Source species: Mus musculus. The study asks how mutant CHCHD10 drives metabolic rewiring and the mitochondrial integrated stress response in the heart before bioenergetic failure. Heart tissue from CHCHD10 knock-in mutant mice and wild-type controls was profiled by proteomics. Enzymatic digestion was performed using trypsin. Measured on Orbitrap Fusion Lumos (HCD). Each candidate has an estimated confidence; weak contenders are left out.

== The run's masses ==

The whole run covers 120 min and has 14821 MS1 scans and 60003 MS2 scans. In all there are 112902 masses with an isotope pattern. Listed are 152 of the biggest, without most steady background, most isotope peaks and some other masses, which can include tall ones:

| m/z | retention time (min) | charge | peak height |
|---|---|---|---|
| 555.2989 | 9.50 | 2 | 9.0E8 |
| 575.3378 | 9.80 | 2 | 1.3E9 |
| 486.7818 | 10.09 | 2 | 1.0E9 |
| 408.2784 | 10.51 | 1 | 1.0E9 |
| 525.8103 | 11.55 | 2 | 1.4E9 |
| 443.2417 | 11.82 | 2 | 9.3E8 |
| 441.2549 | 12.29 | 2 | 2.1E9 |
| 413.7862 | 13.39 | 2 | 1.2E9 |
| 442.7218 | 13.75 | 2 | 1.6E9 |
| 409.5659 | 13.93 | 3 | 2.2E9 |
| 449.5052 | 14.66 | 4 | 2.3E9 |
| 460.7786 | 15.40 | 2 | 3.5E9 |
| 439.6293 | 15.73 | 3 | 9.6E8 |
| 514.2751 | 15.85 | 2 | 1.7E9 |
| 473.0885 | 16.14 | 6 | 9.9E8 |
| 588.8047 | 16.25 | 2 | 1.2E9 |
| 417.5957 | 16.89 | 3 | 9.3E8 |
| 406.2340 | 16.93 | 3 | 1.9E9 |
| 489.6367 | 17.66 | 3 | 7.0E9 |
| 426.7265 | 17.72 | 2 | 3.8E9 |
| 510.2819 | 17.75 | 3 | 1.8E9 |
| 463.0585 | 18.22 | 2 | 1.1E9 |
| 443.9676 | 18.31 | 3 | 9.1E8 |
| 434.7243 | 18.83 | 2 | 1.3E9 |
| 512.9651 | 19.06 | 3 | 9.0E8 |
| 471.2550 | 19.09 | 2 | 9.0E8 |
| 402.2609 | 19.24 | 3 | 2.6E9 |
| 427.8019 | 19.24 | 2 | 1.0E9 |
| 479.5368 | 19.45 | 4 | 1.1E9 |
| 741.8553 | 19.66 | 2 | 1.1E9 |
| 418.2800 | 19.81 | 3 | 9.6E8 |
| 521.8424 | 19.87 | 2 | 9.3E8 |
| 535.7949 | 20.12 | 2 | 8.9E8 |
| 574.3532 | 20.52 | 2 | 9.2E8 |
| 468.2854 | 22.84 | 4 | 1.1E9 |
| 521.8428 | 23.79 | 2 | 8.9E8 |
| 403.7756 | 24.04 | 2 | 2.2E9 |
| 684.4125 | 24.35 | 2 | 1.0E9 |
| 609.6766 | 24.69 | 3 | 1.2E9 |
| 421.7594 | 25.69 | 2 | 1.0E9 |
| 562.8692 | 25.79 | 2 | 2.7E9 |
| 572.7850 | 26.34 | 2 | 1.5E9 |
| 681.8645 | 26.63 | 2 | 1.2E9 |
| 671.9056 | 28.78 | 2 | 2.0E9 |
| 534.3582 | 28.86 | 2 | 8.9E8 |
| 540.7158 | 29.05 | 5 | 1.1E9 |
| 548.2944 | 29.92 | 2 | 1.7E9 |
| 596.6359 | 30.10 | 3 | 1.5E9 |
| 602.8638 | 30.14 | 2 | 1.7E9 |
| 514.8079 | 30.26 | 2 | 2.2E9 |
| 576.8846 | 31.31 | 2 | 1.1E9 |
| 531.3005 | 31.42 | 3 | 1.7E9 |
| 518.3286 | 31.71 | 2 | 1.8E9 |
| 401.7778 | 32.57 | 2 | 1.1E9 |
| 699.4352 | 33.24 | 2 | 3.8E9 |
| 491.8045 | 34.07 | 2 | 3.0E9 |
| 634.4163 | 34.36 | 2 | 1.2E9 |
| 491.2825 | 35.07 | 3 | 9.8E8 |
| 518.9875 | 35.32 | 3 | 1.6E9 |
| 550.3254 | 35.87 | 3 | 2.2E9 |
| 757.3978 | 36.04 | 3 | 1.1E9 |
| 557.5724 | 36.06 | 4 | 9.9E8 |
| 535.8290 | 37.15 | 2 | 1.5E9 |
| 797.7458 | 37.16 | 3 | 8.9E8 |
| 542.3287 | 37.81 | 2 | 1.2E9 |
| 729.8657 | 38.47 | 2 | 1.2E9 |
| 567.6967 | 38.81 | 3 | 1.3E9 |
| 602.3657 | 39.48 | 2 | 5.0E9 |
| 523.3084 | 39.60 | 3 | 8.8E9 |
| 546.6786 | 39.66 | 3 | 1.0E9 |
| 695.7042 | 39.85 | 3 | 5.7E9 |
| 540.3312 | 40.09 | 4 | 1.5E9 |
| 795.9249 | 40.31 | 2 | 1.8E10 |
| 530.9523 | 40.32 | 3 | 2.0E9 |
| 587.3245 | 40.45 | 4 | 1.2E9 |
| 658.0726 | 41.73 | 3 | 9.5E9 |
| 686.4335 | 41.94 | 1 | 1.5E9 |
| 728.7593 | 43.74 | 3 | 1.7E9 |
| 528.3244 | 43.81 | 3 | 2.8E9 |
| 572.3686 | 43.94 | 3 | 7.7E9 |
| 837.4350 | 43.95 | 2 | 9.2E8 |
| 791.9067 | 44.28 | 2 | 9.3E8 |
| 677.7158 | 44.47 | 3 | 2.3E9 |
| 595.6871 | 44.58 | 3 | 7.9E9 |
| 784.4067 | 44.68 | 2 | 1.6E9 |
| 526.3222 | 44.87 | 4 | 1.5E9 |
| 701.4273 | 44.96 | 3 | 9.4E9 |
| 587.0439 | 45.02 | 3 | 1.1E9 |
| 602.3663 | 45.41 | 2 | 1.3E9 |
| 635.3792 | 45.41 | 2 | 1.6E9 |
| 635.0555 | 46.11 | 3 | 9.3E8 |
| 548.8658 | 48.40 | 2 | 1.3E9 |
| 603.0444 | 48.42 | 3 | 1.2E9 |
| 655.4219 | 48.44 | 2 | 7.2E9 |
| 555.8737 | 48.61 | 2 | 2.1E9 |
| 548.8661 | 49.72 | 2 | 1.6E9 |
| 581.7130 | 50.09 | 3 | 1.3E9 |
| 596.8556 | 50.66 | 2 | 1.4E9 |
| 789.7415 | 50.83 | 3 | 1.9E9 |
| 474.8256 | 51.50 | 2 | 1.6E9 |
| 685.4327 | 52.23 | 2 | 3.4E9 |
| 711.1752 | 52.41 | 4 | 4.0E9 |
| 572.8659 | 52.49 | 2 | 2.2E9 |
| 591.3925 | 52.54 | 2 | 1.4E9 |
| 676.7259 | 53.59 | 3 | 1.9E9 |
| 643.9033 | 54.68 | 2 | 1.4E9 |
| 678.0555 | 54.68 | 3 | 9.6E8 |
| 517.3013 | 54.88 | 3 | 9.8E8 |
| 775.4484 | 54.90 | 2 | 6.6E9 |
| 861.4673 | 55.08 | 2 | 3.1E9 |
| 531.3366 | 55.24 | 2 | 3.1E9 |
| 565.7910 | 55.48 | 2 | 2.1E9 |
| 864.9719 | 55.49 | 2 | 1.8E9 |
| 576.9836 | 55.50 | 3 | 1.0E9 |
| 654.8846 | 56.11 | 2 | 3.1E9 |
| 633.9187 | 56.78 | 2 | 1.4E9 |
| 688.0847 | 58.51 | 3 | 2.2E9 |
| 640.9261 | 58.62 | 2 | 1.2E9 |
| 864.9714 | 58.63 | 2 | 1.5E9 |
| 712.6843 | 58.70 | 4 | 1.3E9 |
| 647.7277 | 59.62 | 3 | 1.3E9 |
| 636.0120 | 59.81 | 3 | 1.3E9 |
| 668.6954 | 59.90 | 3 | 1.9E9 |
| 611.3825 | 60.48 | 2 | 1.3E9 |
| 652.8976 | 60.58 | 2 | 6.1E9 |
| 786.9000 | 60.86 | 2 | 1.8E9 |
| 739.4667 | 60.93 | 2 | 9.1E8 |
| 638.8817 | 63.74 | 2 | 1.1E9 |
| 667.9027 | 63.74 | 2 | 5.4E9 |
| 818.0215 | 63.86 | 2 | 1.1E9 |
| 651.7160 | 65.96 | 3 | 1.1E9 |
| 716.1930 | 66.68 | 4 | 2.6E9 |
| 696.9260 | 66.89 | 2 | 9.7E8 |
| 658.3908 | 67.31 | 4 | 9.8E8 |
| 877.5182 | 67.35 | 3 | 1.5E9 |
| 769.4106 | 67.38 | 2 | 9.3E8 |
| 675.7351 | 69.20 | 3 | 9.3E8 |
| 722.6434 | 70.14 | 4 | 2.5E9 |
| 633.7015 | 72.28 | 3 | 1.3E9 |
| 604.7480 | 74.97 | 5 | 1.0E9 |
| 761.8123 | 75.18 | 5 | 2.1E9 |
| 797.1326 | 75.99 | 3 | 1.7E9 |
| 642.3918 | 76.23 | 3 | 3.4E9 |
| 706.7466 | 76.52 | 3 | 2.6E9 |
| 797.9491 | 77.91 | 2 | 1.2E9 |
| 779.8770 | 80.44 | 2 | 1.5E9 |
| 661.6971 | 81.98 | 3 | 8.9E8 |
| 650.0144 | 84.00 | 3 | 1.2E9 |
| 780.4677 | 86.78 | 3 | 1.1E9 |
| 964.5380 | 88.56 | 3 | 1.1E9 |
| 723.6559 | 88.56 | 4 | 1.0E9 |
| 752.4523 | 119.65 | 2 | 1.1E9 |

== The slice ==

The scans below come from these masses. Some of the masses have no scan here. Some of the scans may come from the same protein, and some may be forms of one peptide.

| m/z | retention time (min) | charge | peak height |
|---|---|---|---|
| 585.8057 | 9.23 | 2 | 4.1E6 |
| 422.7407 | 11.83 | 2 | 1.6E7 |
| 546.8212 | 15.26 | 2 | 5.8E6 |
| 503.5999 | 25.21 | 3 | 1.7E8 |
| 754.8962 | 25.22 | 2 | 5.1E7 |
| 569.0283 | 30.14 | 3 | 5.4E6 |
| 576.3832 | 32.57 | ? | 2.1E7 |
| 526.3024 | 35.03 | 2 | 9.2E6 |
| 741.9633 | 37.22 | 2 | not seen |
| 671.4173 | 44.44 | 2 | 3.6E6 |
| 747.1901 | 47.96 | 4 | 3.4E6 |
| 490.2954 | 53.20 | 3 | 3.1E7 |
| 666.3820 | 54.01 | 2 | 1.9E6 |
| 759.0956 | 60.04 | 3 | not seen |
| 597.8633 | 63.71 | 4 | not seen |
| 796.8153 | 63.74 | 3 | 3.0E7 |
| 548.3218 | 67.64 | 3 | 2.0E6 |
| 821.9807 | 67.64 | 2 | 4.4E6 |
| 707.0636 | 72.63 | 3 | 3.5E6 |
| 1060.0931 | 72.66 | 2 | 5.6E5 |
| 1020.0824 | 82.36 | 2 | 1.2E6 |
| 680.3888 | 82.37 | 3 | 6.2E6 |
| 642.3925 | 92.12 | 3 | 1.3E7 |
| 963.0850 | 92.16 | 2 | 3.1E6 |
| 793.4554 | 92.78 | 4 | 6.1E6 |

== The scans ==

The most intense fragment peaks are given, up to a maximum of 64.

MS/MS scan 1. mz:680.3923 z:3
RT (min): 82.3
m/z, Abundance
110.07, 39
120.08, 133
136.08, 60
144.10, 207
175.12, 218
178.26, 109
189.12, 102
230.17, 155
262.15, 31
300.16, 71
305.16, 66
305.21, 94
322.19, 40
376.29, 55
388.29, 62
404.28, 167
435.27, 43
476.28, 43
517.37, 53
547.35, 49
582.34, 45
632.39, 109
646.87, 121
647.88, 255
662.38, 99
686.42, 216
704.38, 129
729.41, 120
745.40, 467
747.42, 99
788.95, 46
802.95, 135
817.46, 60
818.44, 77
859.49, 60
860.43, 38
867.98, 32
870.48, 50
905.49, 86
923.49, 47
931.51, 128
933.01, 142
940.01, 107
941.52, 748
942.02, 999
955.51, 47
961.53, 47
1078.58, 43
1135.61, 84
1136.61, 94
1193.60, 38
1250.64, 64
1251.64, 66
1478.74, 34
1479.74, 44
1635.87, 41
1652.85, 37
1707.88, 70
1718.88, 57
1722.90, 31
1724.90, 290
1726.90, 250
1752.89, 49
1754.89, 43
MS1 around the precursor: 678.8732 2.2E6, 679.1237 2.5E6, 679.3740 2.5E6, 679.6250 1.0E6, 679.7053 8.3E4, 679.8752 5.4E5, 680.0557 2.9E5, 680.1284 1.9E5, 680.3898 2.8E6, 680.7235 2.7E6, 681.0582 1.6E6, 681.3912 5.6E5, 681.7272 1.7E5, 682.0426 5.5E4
Identified fragments: y5 (745.40), b6++ (647.88), y1 (175.12), b1 (404.28), b8++ (802.95), imm. F (120.08), y8++ (704.38), y7++ (646.87), b7++ (729.41), b3 (632.39), b4 (747.42), cleaved tag (305.21), y10++ (818.44), y2-NH3 (305.16), imm. Y (136.08), b9++ (859.49), a1 (376.29), b2 (517.37), y4 (582.34), y3 (435.27), y10 (1635.87), y2 (322.19), y6 (860.43)
Ranking:
* (tmtpro)-VLDDK(tmtpro)DYFLFR	0.90

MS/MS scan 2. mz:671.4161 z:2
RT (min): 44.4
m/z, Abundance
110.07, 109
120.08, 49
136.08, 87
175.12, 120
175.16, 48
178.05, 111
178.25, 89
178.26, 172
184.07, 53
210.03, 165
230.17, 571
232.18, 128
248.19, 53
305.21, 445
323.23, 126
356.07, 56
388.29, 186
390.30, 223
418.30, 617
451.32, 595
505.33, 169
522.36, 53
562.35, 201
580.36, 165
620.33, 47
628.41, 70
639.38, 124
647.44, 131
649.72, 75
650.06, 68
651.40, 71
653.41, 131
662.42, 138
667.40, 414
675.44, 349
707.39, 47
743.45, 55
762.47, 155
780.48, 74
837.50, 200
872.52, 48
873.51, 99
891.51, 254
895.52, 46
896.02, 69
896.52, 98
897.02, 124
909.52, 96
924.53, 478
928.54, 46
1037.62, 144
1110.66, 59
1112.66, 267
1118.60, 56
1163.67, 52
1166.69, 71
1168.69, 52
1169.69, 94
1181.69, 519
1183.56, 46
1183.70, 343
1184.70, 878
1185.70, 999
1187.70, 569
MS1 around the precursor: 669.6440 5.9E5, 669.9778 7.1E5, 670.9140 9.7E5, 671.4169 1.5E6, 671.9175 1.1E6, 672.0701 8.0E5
Identified fragments: b1 (418.30), y1 (451.32), y6 (924.53), cleaved tag (305.21), y3 (667.40), b4 (675.44), b6 (891.51), a1 (390.30), b3 (562.35), y5 (837.50), b2 (505.33), y2 (580.36), b5 (762.47), parent-H2O++ (662.42), a4 (647.44), b6-H2O (873.51), y4 (780.48)
Ranking:
* (tmtpro)-LSGISEK(tmtpro)	0.90
* (tmtpro)-ISGLSEK(tmtpro)	0.10
The sequence fits with Ile and with Leu.

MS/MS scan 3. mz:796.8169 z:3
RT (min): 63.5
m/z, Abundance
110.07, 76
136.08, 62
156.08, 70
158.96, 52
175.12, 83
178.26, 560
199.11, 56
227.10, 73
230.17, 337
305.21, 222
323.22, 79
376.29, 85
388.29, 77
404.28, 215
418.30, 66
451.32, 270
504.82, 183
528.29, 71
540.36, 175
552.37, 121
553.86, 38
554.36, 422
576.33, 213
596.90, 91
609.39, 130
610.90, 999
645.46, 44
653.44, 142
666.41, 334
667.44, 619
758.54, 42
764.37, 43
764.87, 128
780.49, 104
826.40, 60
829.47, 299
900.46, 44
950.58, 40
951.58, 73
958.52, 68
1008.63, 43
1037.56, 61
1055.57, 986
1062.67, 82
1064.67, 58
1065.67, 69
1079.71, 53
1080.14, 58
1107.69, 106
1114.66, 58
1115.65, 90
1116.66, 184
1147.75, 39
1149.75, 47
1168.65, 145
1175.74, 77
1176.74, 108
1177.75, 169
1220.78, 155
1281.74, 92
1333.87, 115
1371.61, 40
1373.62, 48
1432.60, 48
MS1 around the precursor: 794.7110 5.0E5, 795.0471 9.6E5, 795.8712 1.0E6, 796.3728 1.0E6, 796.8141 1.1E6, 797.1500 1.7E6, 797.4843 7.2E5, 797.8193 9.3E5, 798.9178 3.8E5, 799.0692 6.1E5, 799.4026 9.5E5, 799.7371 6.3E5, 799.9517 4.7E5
Identified fragments: b6++ (610.90), y7 (1055.57), b7++ (667.44), b5++ (554.36), y4 (666.41), y5 (829.47), y1 (451.32), cleaved tag (305.21), b1 (404.28), b3 (576.33), b4++ (504.82), b6 (1220.78), y8 (1168.65), y3 (609.39), y2 (552.37), b7 (1333.87), b5 (1107.69), b9++ (780.49), y9 (1281.74), a1 (376.29), PE internal (227.10), y7++ (528.29), y6 (958.52), imm. Y (136.08), y7-H2O (1037.56), PE-CO internal (199.11), a5 (1079.71), K(tmtpro)VL internal (645.46), b4 (1008.63), K(tmtpro)VLL internal (758.54)
Ranking:
* (tmtpro)-VGDK(tmtpro)VLLPEYGGTK(tmtpro)	0.99

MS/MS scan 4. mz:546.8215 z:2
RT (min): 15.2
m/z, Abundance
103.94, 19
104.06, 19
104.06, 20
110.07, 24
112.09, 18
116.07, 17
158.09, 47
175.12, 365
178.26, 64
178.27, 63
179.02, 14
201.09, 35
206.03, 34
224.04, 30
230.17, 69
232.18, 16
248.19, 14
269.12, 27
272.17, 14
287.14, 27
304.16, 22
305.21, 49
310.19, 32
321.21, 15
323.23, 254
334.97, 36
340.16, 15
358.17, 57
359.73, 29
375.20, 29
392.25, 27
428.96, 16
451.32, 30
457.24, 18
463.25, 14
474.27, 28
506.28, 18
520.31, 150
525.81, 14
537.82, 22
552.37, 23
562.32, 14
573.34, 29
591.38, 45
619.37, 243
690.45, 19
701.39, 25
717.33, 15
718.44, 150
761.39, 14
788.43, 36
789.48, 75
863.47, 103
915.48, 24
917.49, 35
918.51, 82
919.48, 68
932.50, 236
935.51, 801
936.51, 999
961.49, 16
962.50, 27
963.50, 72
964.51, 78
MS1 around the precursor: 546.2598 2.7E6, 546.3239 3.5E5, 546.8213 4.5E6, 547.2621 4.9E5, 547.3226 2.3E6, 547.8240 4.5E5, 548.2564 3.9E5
Identified fragments: y1 (175.12), b3 (619.37), b2 (520.31), b4 (718.44), b5 (789.48), y3-NH3 (358.17), cleaved tag (305.21), y1-NH3 (158.09), a3 (591.38), y3 (375.20), y5 (573.34), y4 (474.27), y2-NH3 (287.14), b1 (392.25), y6 (701.39), parent-H2O++ (537.82), y2 (304.16), a4 (690.45), imm. R-NH3 (112.09), y4-NH3 (457.24)
Ranking:
* (tmtpro)-SQVVAER	0.99

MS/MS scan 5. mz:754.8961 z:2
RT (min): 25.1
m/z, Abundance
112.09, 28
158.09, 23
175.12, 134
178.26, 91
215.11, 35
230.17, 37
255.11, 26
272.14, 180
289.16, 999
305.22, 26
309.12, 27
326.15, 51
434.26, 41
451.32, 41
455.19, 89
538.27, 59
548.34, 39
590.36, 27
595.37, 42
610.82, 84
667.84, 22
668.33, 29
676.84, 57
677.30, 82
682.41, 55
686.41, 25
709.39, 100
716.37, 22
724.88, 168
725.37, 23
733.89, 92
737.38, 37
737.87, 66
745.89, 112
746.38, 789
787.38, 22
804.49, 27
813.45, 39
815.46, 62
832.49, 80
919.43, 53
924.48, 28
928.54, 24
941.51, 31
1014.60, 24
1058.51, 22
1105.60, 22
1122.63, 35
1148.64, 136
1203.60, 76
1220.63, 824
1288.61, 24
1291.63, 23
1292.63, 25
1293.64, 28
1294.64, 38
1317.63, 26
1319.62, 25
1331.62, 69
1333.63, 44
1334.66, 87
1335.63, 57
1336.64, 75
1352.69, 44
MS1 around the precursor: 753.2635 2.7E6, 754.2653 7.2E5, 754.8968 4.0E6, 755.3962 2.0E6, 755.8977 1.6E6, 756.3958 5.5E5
Identified fragments: y2 (289.16), b7 (1220.63), parent-NH3++ (746.38), y2-NH3 (272.14), y1 (175.12), parent-H2O++ (745.89), b7++ (610.82), y5 (677.30), b4 (832.49), b7-NH3 (1203.60), b4-NH3 (815.46), y8++ (538.27), y7 (919.43), b1 (434.26), imm. R-NH3 (112.09), b2 (590.36), a4 (804.49), cleaved tag (305.22), b3-NH3 (686.41), b5-NH3 (928.54), y1-NH3 (158.09), b6 (1105.60), y8-NH3 (1058.51), b8++ (667.84)
Ranking:
* (tmtpro)-ERLELC(cam)DNR	0.99

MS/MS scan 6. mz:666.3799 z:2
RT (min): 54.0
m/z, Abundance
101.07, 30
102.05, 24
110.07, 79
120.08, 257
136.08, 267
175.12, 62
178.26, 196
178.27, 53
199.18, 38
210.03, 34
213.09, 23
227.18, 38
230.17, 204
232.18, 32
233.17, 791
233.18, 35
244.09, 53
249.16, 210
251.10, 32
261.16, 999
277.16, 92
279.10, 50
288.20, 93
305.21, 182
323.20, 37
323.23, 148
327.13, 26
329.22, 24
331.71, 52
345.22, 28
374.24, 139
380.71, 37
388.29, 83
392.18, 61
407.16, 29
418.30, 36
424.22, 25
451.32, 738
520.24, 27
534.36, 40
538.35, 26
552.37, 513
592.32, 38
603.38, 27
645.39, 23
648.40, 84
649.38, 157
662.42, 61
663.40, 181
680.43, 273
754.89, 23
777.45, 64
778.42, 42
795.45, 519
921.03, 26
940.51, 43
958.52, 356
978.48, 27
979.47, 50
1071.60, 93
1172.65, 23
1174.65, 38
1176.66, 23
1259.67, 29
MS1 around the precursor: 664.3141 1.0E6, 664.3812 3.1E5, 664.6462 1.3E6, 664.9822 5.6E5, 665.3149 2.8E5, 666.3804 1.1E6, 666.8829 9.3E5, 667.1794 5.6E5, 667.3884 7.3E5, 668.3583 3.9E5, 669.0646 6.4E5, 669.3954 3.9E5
Identified fragments: b2 (261.16), a2 (233.17), y1 (451.32), y4 (795.45), y2 (552.37), y5 (958.52), y3 (680.43), imm. Y (136.08), imm. F (120.08), LY-CO internal (249.16), cleaved tag (305.21), y3-NH3 (663.40), b3 (374.24), y6 (1071.60), LY internal (277.16), y4-H2O (777.45), LYD internal (392.18), y3-H2O (662.42), DQ internal (244.09), YD internal (279.10), y5-H2O (940.51), y4-NH3 (778.42), y2-H2O (534.36), LL internal (227.18), LL-CO internal (199.18), YD-CO internal (251.10), imm. Q (101.07), YDQ internal (407.16), LYDQ internal (520.24)
Ranking:
* FLLYDQTK(tmtpro)	0.99

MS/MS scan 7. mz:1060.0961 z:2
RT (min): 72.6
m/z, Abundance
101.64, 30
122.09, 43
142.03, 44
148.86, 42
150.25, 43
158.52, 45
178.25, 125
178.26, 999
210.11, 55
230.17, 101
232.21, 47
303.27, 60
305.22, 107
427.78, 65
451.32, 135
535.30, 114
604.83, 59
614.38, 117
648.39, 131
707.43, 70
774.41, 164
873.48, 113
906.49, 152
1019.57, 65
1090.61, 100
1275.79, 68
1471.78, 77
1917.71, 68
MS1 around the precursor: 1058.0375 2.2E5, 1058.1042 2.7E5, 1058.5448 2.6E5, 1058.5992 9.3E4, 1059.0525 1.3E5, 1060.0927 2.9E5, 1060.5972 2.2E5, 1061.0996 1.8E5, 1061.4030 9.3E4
Identified fragments: y3 (774.41), b6 (906.49), y1 (451.32), b3 (648.39), y2 (614.38), b2 (535.30), y4 (873.48), cleaved tag (305.22), b8 (1090.61), y11 (1471.78), b7 (1019.57)
Ranking:
* (tmtpro)-TELSNGLAGVVC(cam)YK(tmtpro)	0.99

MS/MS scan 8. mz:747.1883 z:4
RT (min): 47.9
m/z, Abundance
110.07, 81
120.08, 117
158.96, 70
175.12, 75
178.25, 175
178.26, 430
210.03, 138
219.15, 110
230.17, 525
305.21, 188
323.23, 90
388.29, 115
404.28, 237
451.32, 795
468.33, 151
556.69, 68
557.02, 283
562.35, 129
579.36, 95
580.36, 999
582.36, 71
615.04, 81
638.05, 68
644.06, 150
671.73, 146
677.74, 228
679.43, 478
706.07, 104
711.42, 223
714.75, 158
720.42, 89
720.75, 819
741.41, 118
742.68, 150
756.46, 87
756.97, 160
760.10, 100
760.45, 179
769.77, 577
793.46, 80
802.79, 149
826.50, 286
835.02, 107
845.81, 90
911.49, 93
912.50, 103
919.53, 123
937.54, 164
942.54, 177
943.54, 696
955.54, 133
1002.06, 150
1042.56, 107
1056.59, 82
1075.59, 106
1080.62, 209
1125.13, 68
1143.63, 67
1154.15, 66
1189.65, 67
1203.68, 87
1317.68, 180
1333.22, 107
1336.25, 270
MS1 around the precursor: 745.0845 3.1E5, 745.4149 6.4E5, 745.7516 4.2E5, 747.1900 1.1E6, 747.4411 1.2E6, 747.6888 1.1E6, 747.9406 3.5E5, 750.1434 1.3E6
Identified fragments: y2 (580.36), b12+++ (720.75), y1 (451.32), b13+++ (769.77), y3 (679.43), y4 (826.50), b7+++ (557.02), b1 (404.28), b11+++ (677.74), b12++ (1080.62), cleaved tag (305.21), y9 (1317.68), y5-H2O (937.54), b3++ (468.33), b10+++ (644.06), parent-H2O++++ (742.68), b14+++ (802.79), y5 (955.54), y2-H2O (562.35), imm. F (120.08), b7++ (835.02), y14++ (1075.59), b15+++ (845.81), b14++ (1203.68), y6 (1056.59), b9+++ (615.04), y7 (1143.63), b13++ (1154.15)
Ranking:
* (tmtpro)-VK(tmtpro)VGK(tmtpro)EDSSSTEFVEK(tmtpro)	0.99

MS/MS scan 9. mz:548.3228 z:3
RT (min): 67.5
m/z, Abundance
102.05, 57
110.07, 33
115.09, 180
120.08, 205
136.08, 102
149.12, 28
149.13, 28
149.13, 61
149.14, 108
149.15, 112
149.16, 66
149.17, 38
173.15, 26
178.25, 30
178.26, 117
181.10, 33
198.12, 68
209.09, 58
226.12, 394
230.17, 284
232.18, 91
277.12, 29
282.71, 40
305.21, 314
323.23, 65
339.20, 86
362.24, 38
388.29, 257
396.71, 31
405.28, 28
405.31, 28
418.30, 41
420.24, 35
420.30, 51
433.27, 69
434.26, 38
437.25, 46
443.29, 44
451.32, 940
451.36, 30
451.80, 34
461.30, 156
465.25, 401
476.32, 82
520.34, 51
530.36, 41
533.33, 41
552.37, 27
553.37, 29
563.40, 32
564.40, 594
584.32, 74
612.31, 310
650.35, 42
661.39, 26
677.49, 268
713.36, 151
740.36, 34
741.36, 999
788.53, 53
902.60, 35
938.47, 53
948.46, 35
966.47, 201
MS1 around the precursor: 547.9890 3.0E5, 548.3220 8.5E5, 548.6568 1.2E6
Identified fragments: b3 (741.36), y1 (451.32), y2 (564.40), b1 (465.25), PQ internal (226.12), cleaved tag (305.21), b2 (612.31), y3 (677.49), imm. F (120.08), b5 (966.47), a3 (713.36), PQL internal (339.20), a2 (584.32), PQ-CO internal (198.12), imm. E (102.05), y4-NH3 (788.53), a5 (938.47), a1 (437.25), y5-NH3++ (443.29), y2++ (282.71), b5-H2O (948.46), y5 (902.60), y5++ (451.80), FE internal (277.12)
Ranking:
* (tmtpro)-C(cam)FEPQLLK(tmtpro)	0.99

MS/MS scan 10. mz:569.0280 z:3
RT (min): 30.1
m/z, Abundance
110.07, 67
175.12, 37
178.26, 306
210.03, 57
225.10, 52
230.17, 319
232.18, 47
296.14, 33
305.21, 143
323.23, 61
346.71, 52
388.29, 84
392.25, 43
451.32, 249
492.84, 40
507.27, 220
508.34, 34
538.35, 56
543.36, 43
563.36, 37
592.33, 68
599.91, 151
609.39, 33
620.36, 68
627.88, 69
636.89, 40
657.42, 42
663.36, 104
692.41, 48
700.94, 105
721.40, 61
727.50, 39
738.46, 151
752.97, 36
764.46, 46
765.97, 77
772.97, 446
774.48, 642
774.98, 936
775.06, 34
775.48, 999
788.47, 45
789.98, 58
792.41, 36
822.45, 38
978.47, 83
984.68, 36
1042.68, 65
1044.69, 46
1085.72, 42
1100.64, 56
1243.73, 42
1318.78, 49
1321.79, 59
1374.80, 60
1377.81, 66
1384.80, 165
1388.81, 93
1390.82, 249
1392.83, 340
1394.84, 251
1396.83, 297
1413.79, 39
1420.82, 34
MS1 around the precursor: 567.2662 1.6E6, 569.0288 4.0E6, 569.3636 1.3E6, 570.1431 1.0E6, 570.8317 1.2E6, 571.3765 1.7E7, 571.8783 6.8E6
Identified fragments: y1 (451.32), b2 (507.27), y5++ (599.91), cleaved tag (305.21), b6++ (627.88), b3 (620.36), b4 (721.40), b1 (392.25), y4++ (543.36), y4 (1085.72), y6++ (657.42), y3++ (492.84), b5 (822.45), parent-NH3+++ (563.36), y3 (984.68)
Ranking:
* (tmtpro)-SDLTTK(tmtpro)K(tmtpro)	0.90

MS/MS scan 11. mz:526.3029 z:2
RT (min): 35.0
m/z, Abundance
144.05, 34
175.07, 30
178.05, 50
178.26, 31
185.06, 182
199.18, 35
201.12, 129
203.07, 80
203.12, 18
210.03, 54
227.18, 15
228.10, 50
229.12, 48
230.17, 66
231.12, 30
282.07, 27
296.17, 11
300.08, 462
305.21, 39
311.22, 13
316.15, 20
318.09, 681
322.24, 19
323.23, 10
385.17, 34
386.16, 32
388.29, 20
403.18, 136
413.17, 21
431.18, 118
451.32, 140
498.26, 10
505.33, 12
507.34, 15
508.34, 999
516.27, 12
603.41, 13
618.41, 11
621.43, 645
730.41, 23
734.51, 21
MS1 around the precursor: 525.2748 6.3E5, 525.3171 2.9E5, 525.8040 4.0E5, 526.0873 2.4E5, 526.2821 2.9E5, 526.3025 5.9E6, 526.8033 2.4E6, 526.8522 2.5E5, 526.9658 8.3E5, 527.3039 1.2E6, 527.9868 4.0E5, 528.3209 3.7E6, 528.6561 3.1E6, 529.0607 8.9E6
Identified fragments: y2 (508.34), b3 (318.09), y3 (621.43), b3-H2O (300.08), b2-H2O (185.06), y1 (451.32), a4 (403.18), DI-CO internal (201.12), b4 (431.18), b2 (203.07), DI internal (229.12), cleaved tag (305.21), IL-CO internal (199.18), a2 (175.07), b4-H2O (413.17), y4 (734.51), SDI internal (316.15), IL internal (227.18), y3-H2O (603.41)
Ranking:
* DSDILGK(tmtpro)	0.98

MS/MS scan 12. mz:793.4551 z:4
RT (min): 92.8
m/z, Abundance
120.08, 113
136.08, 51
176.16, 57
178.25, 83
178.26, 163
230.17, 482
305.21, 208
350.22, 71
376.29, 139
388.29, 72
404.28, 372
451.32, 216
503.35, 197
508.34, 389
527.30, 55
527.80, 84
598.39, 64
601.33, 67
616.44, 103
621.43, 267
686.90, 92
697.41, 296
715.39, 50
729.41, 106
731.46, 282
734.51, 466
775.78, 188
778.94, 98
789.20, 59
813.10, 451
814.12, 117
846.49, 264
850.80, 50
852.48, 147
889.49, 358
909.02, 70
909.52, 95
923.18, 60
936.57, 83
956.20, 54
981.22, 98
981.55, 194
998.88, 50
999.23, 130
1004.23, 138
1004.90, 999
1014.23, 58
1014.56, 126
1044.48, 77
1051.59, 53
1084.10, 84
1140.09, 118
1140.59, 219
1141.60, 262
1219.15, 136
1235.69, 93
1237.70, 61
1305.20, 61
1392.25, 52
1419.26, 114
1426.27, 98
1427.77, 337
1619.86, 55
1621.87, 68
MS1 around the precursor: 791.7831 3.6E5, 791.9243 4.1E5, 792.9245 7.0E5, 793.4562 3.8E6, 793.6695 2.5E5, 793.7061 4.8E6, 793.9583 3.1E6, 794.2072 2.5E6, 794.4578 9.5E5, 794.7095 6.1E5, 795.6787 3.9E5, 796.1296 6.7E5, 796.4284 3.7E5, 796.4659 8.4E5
Compared with scan 11, the neutral mass is about 2119.20 Da heavier. Recurring here: that scan's y1, y2, y3 and y4.
Identified fragments: y4 (734.51), b15+++ (813.10), y2 (508.34), b1 (404.28), y12++ (889.49), b7++ (697.41), b4 (731.46), y3 (621.43), b5 (846.49), y1 (451.32), cleaved tag (305.21), b2 (503.35), y14+++ (775.78), b9++ (852.48), a1 (376.29), b15++ (1219.15), y15+++ (814.12), imm. F (120.08), b3 (616.44), b8++ (778.94), b10++ isotope (909.52), y6 (936.57), b10++ (909.02), y18+++ (923.18), parent-NH3++++ (789.20), y7 (1051.59), imm. Y (136.08), b16+++ (850.80)
Ranking:
* (tmtpro)-VVLDDK(tmtpro)DYFLFRDSDILGK(tmtpro)	0.99

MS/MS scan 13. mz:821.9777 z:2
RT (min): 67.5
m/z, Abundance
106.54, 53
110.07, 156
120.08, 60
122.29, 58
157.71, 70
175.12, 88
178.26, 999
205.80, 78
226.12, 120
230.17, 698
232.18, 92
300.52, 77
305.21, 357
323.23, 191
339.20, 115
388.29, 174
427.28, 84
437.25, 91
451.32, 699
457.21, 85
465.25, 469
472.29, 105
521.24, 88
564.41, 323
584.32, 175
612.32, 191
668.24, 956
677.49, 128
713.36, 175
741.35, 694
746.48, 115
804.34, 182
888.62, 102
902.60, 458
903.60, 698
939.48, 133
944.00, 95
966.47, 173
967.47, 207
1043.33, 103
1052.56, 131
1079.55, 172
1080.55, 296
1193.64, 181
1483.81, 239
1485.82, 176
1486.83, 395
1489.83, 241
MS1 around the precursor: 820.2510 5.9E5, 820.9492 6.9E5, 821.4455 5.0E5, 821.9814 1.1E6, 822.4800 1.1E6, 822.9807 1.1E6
Same neutral mass as scan 9, in a different charge state and at about the same time. Recurring here: scan 9's b1, b2, b3, b5, y1, y2, y3 and y5.
Identified fragments: y1 (451.32), b3 (741.35), b1 (465.25), y5 (902.60), cleaved tag (305.21), y2 (564.41), b5 isotope (967.47), b2 (612.32), a2 (584.32), a3 (713.36), b5 (966.47), b6 (1079.55), y3 (677.49), PQL internal (339.20), a1 (437.25), imm. F (120.08)
Ranking:
* (tmtpro)-C(cam)FEPQLLK(tmtpro)	0.99

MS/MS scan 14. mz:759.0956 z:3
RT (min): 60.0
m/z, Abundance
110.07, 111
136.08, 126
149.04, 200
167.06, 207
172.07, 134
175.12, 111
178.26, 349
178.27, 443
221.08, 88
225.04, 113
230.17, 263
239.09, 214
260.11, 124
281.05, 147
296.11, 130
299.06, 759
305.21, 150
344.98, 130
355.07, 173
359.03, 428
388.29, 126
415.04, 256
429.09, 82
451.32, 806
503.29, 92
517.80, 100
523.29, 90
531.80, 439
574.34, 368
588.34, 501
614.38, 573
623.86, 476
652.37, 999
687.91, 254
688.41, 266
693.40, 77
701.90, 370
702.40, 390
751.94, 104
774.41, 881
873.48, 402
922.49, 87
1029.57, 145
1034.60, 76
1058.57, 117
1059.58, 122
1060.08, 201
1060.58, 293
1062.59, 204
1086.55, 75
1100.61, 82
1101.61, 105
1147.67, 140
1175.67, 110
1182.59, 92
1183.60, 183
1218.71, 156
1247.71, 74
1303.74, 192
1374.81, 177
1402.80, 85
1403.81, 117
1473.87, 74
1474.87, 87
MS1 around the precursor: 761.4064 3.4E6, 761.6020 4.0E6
Relative to scan 7, the neutral mass is about 156.09 Da heavier. Recurring here: scan 7's y1, y2, y3 and y4. Shifted by that mass: that scan's b6 to 1062.59 (b7 here), b7 to 1175.67 (b8 here).
Identified fragments: b10++ (652.37), y3 (774.41), y1 (451.32), y2 (614.38), b8++ (588.34), b9++ (623.86), b7++ (531.80), y4 (873.48), b11++ isotope (702.40), b11++ (701.90), b7 (1062.59), b10 (1303.74), a11 (1374.81), cleaved tag (305.21), y6 (1029.57), a8 (1147.67), NG internal (172.07), imm. Y (136.08), VC(cam) internal (260.11), b11 isotope (1403.81), b8 (1175.67), y7 isotope (1101.61), b6++ (503.29), b7-NH3++ (523.29), b11 (1402.80), y7 (1100.61), a7 (1034.60)
Ranking:
* (tmtpro)-RTELSNGLAGVVC(cam)YK(tmtpro)	0.99

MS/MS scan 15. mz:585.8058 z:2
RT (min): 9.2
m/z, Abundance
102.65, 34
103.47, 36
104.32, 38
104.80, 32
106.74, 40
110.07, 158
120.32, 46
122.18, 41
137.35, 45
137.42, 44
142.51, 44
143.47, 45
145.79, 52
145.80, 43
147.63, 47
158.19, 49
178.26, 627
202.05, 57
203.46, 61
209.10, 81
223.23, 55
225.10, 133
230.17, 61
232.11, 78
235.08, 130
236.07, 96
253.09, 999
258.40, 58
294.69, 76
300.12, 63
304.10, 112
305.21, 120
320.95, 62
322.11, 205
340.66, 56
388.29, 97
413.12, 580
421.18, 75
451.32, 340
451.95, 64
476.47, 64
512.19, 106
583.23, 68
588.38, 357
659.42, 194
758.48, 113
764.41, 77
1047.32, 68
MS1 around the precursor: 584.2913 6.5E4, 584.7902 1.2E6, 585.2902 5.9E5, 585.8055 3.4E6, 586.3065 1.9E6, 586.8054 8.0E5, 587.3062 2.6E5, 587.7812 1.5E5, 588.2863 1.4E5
Identified fragments: b2 (253.09), b3 (413.12), y2 (588.38), y1 (451.32), y3 (659.42), imm. H (110.07), a2 (225.10), b2-H2O (235.08), cleaved tag (305.21), y4 (758.48), b4 (512.19), AH internal (209.10), b5 (583.23)
Ranking:
* DHC(cam)VAHK(tmtpro)	0.98

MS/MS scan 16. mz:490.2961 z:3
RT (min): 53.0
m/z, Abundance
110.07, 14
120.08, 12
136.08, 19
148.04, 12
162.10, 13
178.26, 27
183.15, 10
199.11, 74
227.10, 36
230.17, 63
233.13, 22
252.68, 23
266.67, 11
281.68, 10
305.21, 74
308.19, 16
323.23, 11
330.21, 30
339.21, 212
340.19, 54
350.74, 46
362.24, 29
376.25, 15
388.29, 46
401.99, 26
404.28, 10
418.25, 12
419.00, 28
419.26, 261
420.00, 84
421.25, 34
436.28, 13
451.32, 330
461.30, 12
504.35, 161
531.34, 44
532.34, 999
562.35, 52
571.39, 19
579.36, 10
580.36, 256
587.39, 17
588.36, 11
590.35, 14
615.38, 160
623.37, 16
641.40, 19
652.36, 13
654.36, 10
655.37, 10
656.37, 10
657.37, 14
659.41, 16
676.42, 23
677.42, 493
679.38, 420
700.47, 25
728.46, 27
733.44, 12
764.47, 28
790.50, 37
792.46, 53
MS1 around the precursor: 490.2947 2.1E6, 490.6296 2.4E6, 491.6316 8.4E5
Identified fragments: b3 (532.34), y3 (677.42), b4 (679.38), y1 (451.32), b2 (419.26), y2 (580.36), y3++ (339.21), a3 (504.35), b4-CH4SO (615.38), cleaved tag (305.21), PE-CO internal (199.11), b5 (792.46), y2-H2O (562.35), y4 (790.50), PE internal (227.10), y3-H2O++ (330.21), b1 (362.24), a5 (764.47), b5-CH4SO (728.46), y3-H2O (659.41), y2-H2O++ (281.68)
Ranking:
* (tmtpro)-GGIM(ox)LPEK(tmtpro)	0.99

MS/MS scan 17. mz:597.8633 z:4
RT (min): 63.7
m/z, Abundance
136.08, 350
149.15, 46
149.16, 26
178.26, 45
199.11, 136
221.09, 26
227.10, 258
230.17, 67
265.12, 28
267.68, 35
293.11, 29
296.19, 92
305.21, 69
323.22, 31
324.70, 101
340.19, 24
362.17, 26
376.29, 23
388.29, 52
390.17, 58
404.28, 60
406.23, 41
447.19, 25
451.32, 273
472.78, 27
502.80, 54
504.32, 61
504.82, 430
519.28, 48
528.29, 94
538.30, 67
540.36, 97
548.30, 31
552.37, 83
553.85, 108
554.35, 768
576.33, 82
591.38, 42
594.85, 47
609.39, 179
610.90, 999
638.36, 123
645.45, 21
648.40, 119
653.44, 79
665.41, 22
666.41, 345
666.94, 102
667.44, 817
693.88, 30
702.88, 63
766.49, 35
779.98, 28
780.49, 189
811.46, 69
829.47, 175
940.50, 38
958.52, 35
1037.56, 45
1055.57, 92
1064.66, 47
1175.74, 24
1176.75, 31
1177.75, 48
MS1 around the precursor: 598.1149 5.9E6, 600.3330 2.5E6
Same neutral mass as scan 3, at another charge and at about the same time. Shared peaks include that scan's y1, y2, y3, y4, y5, y6, y7 and y7++.
Identified fragments: b6++ (610.90), b7++ (667.44), b5++ (554.35), b4++ (504.82), imm. Y (136.08), y4 (666.41), y1 (451.32), PE internal (227.10), b9++ (780.49), y3 (609.39), y5 (829.47), PE-CO internal (199.11), y4-H2O (648.40), y4-H2O++ (324.70), y7++ (528.29), y3-H2O++ (296.19), y7 (1055.57), y2 (552.37), b3 (576.33), cleaved tag (305.21), y5-H2O (811.46), b1 (404.28), PEY internal (390.17), y7-H2O++ (519.28), y7-H2O (1037.56), y3-H2O (591.38), y5-H2O++ (406.23), y6-H2O (940.50), y6 (958.52), y2-H2O++ (267.68), EY internal (293.11), EY-CO internal (265.12), YG internal (221.09), PEYG internal (447.19), LPE internal (340.19), a1 (376.29)
Ranking:
* (tmtpro)-VGDK(tmtpro)VLLPEYGGTK(tmtpro)	0.99

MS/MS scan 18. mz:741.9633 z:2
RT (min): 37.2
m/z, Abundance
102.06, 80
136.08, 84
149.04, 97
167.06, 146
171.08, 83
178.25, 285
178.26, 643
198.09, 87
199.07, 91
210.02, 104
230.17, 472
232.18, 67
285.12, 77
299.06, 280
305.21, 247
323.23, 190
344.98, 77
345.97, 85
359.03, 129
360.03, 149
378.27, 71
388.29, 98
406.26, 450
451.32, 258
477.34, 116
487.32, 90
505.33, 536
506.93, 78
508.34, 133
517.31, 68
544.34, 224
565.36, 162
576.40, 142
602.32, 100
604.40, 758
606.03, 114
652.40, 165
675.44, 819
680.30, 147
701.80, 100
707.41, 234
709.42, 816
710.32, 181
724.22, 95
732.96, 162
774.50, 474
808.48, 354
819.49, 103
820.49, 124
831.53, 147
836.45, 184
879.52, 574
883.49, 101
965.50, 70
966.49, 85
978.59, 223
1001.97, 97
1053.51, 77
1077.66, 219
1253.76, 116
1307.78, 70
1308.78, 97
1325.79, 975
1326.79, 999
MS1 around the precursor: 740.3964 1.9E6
Identified fragments: b4 (675.44), y5 (709.42), b3 (604.40), y7 (879.52), b2 (505.33), b5 (774.50), b1 (406.26), y6 (808.48), y1 (451.32), cleaved tag (305.21), y8 (978.59), y9 (1077.66), y4 (652.40), y3 (565.36), parent-H2O++ (732.96), b6 (831.53), a3 (576.40), y2 (508.34), a2 (477.34), b2-H2O (487.32), a1 (378.27)
Ranking:
* (tmtpro)-TVVAVGSGGK(tmtpro)	0.99

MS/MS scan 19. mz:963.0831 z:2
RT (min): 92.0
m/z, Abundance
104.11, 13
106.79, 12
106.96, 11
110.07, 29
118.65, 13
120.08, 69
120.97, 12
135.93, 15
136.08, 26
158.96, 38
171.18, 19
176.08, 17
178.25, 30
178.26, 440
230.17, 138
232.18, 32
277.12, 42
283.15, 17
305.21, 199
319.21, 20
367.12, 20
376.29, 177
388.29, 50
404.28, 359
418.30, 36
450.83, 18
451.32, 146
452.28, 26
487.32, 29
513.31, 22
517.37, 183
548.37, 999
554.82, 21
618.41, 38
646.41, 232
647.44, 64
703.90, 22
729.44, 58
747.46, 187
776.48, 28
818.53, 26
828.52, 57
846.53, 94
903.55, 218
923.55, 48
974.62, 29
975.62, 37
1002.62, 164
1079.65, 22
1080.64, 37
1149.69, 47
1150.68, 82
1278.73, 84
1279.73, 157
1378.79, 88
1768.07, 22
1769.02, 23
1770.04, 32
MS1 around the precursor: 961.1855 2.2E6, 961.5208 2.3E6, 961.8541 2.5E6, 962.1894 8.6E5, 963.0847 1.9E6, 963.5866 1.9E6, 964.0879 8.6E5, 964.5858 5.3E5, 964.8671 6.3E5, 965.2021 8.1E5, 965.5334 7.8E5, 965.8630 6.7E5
Identified fragments: y2 (548.37), b1 (404.28), b3 (646.41), b6 (903.55), cleaved tag (305.21), b4 (747.46), b2 (517.37), a1 (376.29), b7 (1002.62), y1 (451.32), b5 (846.53), b9 (1278.73), imm. F (120.08), y3 (647.44), b4-H2O (729.44), b5-H2O (828.52), y5 (923.55), b8 (1149.69), FE internal (277.12), a3 (618.41), a7 (974.62), y4 (776.48), a5 (818.53), y7 (1079.65)
Ranking:
* (tmtpro)-VLETVGVFEVPK(tmtpro)	0.99

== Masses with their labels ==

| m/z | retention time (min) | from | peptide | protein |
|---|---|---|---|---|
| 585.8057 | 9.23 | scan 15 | DHC(cam)VAHK(tmtpro) | Uqcrh |
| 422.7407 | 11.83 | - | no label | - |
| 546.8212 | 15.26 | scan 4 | (tmtpro)-SQVVAER | Coro6 |
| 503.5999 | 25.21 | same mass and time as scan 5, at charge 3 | (tmtpro)-ERLELC(cam)DNR | Uqcrh |
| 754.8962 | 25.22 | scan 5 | (tmtpro)-ERLELC(cam)DNR | Uqcrh |
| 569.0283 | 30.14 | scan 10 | (tmtpro)-SDLTTK(tmtpro)K(tmtpro) | Rab1b |
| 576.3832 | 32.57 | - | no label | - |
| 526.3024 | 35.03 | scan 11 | DSDILGK(tmtpro) | Hspe1 |
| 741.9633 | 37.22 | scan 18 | (tmtpro)-TVVAVGSGGK(tmtpro) | Hspe1 |
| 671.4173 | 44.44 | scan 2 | (tmtpro)-LSGISEK(tmtpro) | Fcho2 (or a close relative) |
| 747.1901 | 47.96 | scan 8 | (tmtpro)-VK(tmtpro)VGK(tmtpro)EDSSSTEFVEK(tmtpro) | Snx2 |
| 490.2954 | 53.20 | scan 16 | (tmtpro)-GGIM(ox)LPEK(tmtpro) | Hspe1 |
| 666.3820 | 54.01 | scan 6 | FLLYDQTK(tmtpro) | Poldip2 |
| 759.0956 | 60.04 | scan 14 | (tmtpro)-RTELSNGLAGVVC(cam)YK(tmtpro) | Cfi |
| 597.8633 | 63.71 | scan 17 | (tmtpro)-VGDK(tmtpro)VLLPEYGGTK(tmtpro) | Hspe1 |
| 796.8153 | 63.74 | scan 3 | (tmtpro)-VGDK(tmtpro)VLLPEYGGTK(tmtpro) | Hspe1 |
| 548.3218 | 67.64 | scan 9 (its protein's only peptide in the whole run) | (tmtpro)-C(cam)FEPQLLK(tmtpro) | F12 (rests on one peptide) |
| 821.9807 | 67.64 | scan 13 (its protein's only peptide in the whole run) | (tmtpro)-C(cam)FEPQLLK(tmtpro) | F12 (rests on one peptide) |
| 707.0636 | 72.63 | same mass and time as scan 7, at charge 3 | (tmtpro)-TELSNGLAGVVC(cam)YK(tmtpro) | Cfi |
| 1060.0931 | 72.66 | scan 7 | (tmtpro)-TELSNGLAGVVC(cam)YK(tmtpro) | Cfi |
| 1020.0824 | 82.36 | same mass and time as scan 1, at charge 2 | (tmtpro)-VLDDK(tmtpro)DYFLFR | Hspe1 |
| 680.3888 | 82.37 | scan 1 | (tmtpro)-VLDDK(tmtpro)DYFLFR | Hspe1 |
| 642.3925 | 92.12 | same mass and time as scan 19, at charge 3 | (tmtpro)-VLETVGVFEVPK(tmtpro) | Poldip2 |
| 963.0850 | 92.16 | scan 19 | (tmtpro)-VLETVGVFEVPK(tmtpro) | Poldip2 |
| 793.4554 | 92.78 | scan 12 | (tmtpro)-VVLDDK(tmtpro)DYFLFRDSDILGK(tmtpro) | Hspe1 |

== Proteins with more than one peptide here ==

- Scans 1, 3, 11, 12, 16, 17 and 18: 6 peptides of 10 kDa heat shock protein, mitochondrial (Hspe1, Q64433). These scans cover residues 29-36, 45-54 and 67-99 of its 102 residues.
- Scans 5 and 15: 2 peptides of Cytochrome b-c1 complex subunit 6, mitochondrial (Uqcrh, P99028). These scans cover residues 46-54 and 77-83 of its 89 residues.
- Scans 6 and 19: 2 peptides of Polymerase delta-interacting protein 2 (Poldip2, Q91VA6). These scans cover residues 61-72 and 200-207 of its 368 residues.
- Scans 7 and 14: 2 peptides of Complement factor I (Cfi, Q61129). These scans cover residues 207-221 of its 603 residues.